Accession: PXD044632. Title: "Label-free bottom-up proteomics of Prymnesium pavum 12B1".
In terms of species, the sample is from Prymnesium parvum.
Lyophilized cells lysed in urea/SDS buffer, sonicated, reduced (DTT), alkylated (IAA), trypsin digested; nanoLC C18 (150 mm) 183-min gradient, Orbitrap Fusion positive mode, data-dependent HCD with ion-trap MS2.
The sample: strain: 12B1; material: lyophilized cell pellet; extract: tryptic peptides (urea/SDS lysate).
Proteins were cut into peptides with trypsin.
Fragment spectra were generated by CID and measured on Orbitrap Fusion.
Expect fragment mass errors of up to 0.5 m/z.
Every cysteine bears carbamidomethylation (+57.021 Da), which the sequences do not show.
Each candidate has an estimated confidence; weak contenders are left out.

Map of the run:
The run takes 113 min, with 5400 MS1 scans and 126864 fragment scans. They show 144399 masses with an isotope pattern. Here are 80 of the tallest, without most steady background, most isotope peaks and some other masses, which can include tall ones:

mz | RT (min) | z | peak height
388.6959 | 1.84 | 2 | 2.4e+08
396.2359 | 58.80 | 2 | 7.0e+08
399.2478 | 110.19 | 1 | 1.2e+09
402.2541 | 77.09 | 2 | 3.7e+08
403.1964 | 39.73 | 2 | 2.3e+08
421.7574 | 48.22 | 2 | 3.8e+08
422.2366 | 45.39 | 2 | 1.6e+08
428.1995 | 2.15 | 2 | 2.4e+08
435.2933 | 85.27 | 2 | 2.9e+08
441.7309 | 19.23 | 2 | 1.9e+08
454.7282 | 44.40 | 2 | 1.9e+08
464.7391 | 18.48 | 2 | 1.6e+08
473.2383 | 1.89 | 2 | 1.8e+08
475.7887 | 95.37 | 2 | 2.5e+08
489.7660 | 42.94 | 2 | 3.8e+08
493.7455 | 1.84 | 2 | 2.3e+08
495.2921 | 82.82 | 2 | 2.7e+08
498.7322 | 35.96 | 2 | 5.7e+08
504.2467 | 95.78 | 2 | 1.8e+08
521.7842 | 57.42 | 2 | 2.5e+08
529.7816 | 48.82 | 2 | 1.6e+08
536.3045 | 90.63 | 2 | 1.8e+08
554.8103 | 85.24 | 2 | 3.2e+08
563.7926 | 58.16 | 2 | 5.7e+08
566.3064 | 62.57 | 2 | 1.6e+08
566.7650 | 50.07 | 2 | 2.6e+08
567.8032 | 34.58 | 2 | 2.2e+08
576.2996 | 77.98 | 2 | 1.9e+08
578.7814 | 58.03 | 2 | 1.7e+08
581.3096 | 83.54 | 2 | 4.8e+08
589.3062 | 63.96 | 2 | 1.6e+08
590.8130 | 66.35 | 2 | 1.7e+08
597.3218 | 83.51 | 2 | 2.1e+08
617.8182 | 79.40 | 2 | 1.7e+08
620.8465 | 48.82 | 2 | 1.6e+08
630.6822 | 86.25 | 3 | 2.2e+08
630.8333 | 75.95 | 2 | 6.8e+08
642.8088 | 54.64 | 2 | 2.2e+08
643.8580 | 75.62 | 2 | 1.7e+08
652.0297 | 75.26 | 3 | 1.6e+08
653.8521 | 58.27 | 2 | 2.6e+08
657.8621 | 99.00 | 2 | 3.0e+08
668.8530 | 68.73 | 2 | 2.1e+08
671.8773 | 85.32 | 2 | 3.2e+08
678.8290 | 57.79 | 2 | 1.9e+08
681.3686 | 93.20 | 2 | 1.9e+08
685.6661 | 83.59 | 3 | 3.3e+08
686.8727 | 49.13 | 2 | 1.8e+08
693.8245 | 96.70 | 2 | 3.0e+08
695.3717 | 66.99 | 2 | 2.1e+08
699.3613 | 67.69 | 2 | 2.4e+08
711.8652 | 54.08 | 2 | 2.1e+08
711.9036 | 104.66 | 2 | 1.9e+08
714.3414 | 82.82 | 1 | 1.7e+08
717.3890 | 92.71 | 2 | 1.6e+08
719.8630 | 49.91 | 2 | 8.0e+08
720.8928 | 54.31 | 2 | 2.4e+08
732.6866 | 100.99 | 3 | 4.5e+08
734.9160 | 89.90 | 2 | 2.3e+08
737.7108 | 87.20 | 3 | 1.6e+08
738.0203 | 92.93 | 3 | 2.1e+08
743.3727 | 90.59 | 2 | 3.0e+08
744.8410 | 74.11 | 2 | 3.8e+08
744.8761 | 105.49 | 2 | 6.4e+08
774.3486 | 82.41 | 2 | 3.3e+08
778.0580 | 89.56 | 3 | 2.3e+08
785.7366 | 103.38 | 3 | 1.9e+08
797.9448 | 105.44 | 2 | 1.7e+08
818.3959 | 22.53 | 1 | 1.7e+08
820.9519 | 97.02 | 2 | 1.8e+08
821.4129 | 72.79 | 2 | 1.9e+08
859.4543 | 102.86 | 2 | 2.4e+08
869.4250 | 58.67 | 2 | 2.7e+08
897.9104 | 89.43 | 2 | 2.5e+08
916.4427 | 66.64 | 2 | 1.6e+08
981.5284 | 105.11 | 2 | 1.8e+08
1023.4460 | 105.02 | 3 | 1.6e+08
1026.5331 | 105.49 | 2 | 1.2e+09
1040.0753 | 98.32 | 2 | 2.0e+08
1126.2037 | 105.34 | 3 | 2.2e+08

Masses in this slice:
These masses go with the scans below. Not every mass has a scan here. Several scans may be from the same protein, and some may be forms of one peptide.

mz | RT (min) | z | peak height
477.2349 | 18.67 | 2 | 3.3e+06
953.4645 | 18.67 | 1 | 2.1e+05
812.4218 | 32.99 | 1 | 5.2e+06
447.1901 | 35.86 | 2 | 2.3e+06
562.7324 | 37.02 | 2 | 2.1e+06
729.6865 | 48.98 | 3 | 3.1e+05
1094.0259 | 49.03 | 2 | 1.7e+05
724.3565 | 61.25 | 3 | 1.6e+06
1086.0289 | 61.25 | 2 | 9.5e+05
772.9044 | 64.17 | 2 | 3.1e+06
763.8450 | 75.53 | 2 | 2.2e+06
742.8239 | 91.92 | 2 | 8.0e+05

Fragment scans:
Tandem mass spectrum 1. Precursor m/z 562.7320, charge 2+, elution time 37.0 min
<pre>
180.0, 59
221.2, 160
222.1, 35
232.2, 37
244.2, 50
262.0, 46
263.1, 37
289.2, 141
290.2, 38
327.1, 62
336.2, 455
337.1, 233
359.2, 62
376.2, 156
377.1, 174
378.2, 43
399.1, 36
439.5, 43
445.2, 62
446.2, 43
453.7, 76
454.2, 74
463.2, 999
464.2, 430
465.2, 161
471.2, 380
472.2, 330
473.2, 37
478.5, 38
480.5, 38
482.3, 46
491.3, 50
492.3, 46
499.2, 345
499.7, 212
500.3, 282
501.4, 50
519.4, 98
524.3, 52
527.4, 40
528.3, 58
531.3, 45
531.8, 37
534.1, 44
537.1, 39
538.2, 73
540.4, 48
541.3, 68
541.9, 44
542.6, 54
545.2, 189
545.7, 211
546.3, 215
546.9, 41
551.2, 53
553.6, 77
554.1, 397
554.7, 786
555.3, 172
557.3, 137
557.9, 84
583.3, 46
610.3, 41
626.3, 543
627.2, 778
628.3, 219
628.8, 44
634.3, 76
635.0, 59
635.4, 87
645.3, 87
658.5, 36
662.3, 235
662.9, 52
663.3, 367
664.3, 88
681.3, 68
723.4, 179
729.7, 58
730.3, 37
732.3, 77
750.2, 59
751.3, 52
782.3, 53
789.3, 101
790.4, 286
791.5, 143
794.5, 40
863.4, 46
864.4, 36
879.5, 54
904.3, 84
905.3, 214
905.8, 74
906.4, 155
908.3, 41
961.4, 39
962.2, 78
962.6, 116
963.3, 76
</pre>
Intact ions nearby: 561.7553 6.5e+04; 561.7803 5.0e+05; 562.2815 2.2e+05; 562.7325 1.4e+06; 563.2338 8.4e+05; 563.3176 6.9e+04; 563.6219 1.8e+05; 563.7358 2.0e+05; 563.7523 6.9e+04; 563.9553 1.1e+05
Interpreted peaks: y3 +GGR 289.2; y4 +S 376.2; y5 +S 463.2; y6 +Y 626.3; y7 +Y 789.3; y8 +D 904.3; y9 +G 961.4; b2 +YG 221.2; b3 +D 336.2; b4 +Y 499.2; b5 +Y 662.3; y4-NH3 359.2; y5-H2O 445.2; a4 471.2; parent-H2O++ 554.1; parent-NH3++ 554.7; y5 M+1 464.2
ID: YGDYYSSGGR
How sure: 99%

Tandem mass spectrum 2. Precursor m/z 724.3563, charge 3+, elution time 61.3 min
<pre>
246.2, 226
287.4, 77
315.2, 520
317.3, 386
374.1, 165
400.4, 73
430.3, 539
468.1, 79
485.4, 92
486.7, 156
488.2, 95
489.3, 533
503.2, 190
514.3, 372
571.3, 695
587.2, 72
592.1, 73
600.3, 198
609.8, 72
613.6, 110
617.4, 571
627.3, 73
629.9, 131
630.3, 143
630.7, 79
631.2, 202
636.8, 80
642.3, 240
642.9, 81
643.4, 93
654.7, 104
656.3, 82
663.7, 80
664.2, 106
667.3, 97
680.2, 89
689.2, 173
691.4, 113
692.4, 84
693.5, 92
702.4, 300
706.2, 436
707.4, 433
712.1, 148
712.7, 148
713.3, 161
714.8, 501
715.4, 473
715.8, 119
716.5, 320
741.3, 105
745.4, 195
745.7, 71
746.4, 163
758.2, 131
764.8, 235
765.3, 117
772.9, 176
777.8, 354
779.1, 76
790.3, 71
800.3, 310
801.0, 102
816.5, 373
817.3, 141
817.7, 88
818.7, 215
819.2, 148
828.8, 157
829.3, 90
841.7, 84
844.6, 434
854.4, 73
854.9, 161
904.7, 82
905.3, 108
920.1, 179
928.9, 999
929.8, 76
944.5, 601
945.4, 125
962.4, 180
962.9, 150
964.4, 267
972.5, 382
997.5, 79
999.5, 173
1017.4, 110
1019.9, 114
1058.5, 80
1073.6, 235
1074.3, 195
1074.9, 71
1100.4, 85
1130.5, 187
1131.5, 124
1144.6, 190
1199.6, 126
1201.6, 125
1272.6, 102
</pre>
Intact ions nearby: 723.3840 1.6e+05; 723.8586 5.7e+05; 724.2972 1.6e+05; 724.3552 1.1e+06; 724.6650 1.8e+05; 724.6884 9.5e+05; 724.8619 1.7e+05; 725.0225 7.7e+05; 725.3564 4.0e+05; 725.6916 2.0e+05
Interpreted peaks: y5 489.3; y6 +Q 617.4; y7 +V 716.5; y8 +Q 844.6; y9 +Q 972.5; y15++ 772.9; y18++ +PTN 928.9; y19++ +A 964.4; b4 315.2; b7 +PTN 627.3; b13 1199.6; b16++ +QQV 777.8; b21++ 999.5; b8-NH3 741.3; b10-H2O 854.4; b13++ or y6-NH3 600.3
ID: GSVAPTNMGGNNVQQVQGGSLR
How sure: 90%

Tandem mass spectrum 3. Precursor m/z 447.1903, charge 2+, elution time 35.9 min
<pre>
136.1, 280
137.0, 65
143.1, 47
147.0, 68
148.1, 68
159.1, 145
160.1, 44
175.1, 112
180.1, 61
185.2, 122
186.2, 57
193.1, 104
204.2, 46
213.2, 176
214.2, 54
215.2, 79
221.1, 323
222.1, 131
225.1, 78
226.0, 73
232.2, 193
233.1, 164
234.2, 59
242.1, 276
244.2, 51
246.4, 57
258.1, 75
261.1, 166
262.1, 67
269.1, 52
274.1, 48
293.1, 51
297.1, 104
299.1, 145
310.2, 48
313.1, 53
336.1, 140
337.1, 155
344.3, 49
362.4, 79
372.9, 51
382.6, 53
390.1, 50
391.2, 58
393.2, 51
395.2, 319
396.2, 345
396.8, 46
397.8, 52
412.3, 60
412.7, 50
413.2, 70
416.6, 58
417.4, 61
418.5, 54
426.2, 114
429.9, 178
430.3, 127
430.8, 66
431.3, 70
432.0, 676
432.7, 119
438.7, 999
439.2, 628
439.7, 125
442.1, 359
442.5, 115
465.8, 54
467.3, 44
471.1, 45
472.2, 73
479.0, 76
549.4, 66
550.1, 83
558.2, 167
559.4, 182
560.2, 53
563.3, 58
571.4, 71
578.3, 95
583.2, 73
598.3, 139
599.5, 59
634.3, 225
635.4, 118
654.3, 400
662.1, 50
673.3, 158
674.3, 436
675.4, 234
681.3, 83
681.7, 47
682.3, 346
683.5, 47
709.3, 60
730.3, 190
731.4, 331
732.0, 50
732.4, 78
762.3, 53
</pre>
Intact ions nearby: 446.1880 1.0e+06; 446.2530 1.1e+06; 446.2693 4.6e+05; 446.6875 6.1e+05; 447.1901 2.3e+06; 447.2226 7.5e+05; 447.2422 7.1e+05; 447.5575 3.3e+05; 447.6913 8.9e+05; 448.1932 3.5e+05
Interpreted peaks: y1 +R 175.1; y2 +G 232.2; y3 +Y 395.2; y4 +Y 558.2; y5 +D 673.3; y6 +G 730.3; b2 +YG 221.1; b3 +D 336.1; a2 193.1
ID: YGDYYGR
How sure: 99%

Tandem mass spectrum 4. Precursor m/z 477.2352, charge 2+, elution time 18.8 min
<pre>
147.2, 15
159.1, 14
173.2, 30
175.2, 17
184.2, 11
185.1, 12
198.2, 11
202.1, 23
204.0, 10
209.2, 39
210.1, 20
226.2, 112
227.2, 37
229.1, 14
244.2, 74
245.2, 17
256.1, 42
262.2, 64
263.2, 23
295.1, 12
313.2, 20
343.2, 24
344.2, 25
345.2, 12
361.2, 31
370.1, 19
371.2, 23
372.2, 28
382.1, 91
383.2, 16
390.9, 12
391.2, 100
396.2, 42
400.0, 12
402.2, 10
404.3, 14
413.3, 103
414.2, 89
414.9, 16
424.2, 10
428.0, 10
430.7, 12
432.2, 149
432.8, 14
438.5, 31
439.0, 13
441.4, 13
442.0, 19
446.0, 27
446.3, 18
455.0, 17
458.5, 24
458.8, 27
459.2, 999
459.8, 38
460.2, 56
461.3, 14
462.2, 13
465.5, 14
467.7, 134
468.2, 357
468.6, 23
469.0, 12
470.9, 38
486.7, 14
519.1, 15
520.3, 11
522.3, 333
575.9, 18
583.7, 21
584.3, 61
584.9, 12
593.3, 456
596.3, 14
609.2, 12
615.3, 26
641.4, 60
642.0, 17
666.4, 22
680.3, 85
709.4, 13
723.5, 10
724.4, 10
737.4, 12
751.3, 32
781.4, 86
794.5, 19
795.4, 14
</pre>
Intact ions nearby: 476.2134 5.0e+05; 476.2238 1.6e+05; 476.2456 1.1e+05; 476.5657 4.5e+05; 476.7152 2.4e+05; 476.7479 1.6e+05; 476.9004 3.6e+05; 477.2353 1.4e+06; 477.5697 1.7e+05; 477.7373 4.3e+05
Interpreted peaks: y2 +SR 262.2; y4 +PY 522.3; y5 +A 593.3; y6 +S 680.3; y7 +T 781.4; y7++ 391.2; b2 +AT 173.2; b4 +TS 361.2; b5 +A 432.2; y2-H2O 244.2; y7-H2O++ 382.1; b3-H2O 256.1; b4-H2O 343.2; parent-H2O++ 468.2
ID: ATTSAPYSR
How sure: 99%

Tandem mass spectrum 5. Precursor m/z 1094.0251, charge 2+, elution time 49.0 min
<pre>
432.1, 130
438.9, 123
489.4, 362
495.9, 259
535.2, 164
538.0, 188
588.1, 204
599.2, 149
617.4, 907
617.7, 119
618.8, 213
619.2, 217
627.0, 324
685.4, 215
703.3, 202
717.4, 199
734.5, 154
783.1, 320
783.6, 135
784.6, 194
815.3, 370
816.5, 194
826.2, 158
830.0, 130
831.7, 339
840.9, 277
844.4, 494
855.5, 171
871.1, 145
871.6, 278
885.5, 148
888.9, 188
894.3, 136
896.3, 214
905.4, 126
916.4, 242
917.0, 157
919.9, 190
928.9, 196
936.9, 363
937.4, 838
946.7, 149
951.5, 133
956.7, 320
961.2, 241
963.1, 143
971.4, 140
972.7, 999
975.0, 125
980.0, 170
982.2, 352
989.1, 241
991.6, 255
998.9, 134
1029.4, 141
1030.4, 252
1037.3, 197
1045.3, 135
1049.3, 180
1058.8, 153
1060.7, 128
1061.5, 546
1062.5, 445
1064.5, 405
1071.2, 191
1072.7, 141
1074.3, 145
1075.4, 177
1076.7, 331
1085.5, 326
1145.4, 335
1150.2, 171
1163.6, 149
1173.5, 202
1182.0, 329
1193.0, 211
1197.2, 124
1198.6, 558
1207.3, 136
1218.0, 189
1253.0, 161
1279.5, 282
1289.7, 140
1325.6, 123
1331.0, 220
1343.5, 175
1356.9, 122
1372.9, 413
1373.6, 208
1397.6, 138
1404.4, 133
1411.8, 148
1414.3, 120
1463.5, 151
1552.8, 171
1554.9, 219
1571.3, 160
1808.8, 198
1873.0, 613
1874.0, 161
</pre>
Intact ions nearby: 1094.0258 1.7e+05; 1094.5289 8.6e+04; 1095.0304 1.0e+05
Against scan 2, the neutral mass is about 15.99 Da heavier. The peaks in common include scan 2's y5, y6, y8 and y9. Shifted by that mass, divided by the ion's charge: scan 2's y18++ to 937.4.
Interpreted peaks: y4 432.1; y5 +G 489.4; y6 +Q 617.4; y8 +QV 844.4; y9 +Q 972.7; y13 1356.9; y18 1873.0; y18++ 937.4; b9 831.7; b14 1343.5; b13-NH3 1198.6; b14-H2O 1325.6; b16-H2O 1552.8; parent-H2O++ 1085.5; y18 M+1 1874.0
ID: GSVAPTNM(ox)GGNNVQQVQGGSLR
How sure: 90%

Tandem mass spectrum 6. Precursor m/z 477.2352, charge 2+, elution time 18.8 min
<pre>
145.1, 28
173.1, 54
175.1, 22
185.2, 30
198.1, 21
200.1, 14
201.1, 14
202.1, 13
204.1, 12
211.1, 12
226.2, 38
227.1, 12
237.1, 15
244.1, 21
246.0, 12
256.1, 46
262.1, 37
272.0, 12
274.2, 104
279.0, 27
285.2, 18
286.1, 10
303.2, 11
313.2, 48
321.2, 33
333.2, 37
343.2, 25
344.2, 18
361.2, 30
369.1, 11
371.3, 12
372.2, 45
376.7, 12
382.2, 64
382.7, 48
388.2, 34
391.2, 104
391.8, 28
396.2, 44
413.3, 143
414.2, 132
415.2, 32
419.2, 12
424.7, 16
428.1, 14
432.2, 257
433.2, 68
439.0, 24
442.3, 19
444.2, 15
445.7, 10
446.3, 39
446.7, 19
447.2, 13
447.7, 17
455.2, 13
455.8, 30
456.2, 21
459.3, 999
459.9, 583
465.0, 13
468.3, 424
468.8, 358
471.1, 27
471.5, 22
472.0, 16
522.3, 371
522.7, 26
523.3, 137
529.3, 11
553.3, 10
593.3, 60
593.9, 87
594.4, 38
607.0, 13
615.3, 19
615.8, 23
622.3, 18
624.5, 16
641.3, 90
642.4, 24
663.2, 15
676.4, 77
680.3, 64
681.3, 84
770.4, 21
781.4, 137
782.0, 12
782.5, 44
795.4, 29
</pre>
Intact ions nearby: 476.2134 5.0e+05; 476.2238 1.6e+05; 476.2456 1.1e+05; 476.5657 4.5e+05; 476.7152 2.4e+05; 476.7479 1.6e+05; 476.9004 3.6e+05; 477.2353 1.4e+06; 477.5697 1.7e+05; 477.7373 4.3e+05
Same precursor as scan 4 and at about the same time. Shared peaks include scan 4's b4, b5, y2, y4, y5, y6, y7 and y7++.
Interpreted peaks: y1 +R 175.1; y2 +S 262.1; y4 +PY 522.3; y5 +A 593.3; y6 +S 680.3; y7 +T 781.4; y7++ 391.2; b2 +AT 173.1; b3 +T 274.2; b4 +S 361.2; b5 +A 432.2; y2-H2O 244.1; b3-H2O 256.1; a2 145.1; parent-H2O++ 468.3; b5 M+1 433.2
ID: ATTSAPYSR
How sure: 99%

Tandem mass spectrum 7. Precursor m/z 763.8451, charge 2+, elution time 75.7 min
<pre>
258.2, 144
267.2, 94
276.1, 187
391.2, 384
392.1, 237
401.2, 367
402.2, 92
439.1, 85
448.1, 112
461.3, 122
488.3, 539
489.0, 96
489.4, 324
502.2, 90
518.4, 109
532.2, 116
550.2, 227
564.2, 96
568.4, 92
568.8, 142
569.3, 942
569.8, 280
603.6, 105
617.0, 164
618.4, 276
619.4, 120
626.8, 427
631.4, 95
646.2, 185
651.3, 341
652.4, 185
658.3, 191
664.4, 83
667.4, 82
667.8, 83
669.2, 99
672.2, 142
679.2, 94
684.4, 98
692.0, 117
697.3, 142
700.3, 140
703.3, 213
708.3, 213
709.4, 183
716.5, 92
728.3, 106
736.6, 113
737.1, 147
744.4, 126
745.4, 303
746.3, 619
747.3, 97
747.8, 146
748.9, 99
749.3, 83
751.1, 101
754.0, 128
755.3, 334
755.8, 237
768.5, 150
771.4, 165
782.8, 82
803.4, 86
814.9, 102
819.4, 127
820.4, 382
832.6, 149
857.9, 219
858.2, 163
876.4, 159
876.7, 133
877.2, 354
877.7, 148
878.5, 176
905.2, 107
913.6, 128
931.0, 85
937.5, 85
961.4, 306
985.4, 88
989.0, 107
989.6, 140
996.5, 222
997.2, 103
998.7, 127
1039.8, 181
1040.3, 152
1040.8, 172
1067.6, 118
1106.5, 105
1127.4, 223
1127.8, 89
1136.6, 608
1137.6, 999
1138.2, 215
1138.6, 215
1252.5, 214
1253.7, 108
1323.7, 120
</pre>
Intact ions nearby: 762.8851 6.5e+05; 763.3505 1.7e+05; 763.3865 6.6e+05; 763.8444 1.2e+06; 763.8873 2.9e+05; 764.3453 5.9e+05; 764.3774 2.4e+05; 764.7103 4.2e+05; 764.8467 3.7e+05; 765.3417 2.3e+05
Interpreted peaks: y3 +PER 401.2; y4 +S 488.3; y7 +PYA 819.4; y8 +G 876.4; y10 +PY 1136.6; y10++ 568.8; b3 +GFA 276.1; b4 +D 391.2; b6 +PY 651.3; b7 +G 708.3; b3-H2O 258.2; parent-H2O++ 755.3; y3 M+1 402.2; b6 M+1 652.4
ID: GFADPYGPYASPER
How sure: 99%

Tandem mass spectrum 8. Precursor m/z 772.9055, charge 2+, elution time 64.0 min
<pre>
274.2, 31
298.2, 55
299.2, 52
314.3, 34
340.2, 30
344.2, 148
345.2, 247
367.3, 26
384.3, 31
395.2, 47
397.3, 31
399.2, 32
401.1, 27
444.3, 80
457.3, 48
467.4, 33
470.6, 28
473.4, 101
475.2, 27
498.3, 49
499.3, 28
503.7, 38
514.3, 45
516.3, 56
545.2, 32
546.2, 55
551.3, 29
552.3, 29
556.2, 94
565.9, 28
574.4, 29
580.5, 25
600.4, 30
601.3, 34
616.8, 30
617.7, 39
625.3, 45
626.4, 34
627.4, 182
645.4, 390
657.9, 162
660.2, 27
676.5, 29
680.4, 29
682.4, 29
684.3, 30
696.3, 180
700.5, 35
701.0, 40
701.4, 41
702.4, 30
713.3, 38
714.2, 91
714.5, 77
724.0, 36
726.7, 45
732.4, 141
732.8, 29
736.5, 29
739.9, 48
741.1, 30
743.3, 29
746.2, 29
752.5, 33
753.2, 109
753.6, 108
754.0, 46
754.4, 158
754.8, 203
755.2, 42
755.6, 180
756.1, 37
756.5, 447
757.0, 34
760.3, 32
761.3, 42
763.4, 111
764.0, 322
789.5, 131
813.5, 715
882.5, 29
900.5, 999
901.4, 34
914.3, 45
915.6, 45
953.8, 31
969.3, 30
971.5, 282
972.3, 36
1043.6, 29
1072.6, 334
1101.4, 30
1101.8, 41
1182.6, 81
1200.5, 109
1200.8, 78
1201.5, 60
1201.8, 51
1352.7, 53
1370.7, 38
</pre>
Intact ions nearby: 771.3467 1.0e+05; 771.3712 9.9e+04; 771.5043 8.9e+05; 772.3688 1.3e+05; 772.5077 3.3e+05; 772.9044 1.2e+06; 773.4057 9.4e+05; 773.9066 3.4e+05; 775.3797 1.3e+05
Interpreted peaks: y2 +VR 274.2; y3 +A 345.2; y4 +V 444.3; y7 +PNT 756.5; y8 +G 813.5; y9 +S 900.5; y10 +A 971.5; y11 +T 1072.6; y13++ +LE 657.9; b3 +VML 344.2; b4 +E 473.4; b5 +T 574.4; b6 +A 645.4; b7 +S 732.4; b8 +G 789.5; b12 1200.5; b14 +AV 1370.7; y9-H2O 882.5; b5-H2O 556.2; b6-H2O 627.4; b12-H2O 1182.6; b14-H2O 1352.7; a5 546.2; a8 761.3; parent-H2O++ 764.0; y9 M+1 901.4; y10 M+1 972.3
ID: VMLETASGPNTVAVR
How sure: 99%

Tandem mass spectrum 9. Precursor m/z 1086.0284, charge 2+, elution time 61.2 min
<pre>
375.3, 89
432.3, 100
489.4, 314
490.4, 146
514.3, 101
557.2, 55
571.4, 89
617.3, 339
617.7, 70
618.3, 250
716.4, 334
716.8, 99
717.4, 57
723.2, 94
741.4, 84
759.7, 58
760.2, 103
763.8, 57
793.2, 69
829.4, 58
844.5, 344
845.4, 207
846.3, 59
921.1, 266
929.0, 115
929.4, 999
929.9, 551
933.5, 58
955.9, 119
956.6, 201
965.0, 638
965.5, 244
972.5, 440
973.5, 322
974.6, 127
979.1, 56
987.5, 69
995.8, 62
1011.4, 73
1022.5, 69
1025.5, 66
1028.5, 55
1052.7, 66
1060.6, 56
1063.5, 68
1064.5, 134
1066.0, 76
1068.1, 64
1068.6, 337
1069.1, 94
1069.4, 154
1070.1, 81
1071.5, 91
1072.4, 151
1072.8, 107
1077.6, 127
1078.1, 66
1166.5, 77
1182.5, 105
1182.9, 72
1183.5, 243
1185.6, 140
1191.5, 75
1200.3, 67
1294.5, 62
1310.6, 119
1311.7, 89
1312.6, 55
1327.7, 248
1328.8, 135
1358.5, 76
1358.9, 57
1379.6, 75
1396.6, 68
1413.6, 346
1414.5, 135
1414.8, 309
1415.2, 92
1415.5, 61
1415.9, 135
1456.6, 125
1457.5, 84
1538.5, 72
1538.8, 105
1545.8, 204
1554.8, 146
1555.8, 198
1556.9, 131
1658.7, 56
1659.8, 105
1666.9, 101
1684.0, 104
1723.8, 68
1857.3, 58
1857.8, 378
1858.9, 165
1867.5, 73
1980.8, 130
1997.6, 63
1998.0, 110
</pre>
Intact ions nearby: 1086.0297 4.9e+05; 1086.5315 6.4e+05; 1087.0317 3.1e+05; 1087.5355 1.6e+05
Same neutral mass as scan 2, in a different charge state and at about the same time. The peaks in common include scan 2's y5, y6, y7, y8, y9 and y18++.
Interpreted peaks: y3 +SLR 375.3; y4 +G 432.3; y5 +G 489.4; y6 +Q 617.3; y7 +V 716.4; y8 +Q 844.5; y9 +Q 972.5; y10 +V 1071.5; y11 +N 1185.6; y14 +GGN 1413.6; y16 +NM 1658.7; y18++ +PT 929.4; b14 1327.7; b16 +QV 1554.8; y14-NH3 1396.6; b8-NH3 741.4; b13-NH3 1182.5; b14-NH3 1310.6; y8 M+1 845.4; y9 M+1 973.5; b14-NH3 M+1 1311.7; b14 M+1 1328.8; y14 M+1 1414.5
ID: GSVAPTNMGGNNVQQVQGGSLR
How sure: 99%

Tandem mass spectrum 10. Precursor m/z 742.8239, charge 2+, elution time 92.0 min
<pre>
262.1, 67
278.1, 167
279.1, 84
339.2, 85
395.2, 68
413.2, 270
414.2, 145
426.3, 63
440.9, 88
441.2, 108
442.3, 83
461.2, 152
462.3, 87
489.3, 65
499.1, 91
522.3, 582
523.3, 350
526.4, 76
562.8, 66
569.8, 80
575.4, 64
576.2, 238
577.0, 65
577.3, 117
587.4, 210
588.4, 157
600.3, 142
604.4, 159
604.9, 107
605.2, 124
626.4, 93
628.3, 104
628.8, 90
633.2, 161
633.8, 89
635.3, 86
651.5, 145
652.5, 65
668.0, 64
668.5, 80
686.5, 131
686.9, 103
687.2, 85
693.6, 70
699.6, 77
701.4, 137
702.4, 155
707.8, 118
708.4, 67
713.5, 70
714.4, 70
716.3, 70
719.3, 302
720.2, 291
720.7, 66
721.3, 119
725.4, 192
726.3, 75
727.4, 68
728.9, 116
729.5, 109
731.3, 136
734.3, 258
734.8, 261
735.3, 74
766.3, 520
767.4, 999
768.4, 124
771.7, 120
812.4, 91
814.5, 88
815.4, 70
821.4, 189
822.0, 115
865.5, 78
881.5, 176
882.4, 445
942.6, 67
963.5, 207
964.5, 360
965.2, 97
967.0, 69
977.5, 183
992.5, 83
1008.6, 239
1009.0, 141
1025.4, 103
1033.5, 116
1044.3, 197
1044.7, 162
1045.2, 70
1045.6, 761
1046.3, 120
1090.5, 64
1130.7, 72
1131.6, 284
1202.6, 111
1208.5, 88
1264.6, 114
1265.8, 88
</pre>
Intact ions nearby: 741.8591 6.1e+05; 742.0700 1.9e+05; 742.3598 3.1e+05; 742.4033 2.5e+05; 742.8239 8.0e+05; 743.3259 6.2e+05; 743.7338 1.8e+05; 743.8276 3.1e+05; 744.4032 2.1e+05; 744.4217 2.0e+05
Interpreted peaks: y2 +SR 262.1; y4 +PY 522.3; y6 +PF 766.3; y7 +D 881.5; y8 +Y 1044.3; y10 +GY 1264.6; b3 +GYG 278.1; b4 +Y 441.2; b6 +YD 719.3; b8 +PF 963.5; b6-H2O 701.4; a4 413.2; a5 576.2; b5 or y9++ 604.4
ID: GYGYYDPFPYSR
How sure: 99%

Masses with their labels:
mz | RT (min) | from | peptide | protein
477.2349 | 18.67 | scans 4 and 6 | ATTSAPYSR | Uncharacterized protein (A0AB34JK02)
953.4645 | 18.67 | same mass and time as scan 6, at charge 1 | ATTSAPYSR | Uncharacterized protein (A0AB34JK02)
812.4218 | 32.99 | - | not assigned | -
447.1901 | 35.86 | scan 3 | YGDYYGR | Uncharacterized protein (A0AB34JK02)
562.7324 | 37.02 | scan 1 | YGDYYSSGGR | Uncharacterized protein (A0AB34JK02)
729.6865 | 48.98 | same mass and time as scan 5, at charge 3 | GSVAPTNM(ox)GGNNVQQVQGGSLR | Uncharacterized protein (A0AB34JK02)
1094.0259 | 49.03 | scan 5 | GSVAPTNM(ox)GGNNVQQVQGGSLR | Uncharacterized protein (A0AB34JK02)
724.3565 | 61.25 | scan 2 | GSVAPTNMGGNNVQQVQGGSLR | Uncharacterized protein (A0AB34JK02)
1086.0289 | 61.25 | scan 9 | GSVAPTNMGGNNVQQVQGGSLR | Uncharacterized protein (A0AB34JK02)
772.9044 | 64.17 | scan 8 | VMLETASGPNTVAVR | Uncharacterized protein (A0AB34JK02)
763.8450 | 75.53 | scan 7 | GFADPYGPYASPER | Uncharacterized protein (A0AB34JK02)
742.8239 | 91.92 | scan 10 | GYGYYDPFPYSR | Uncharacterized protein (A0AB34JK02)

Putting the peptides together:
- Scans 1, 2, 3, 4, 5, 6, 7, 8, 9 and 10: 7 peptides of Uncharacterized protein (AB1Y20_017270, A0AB34JK02). These scans cover residues 46-67, 121-135, 320-329, 362-368, 424-437, 445-453 and 473-484 of its 600 residues.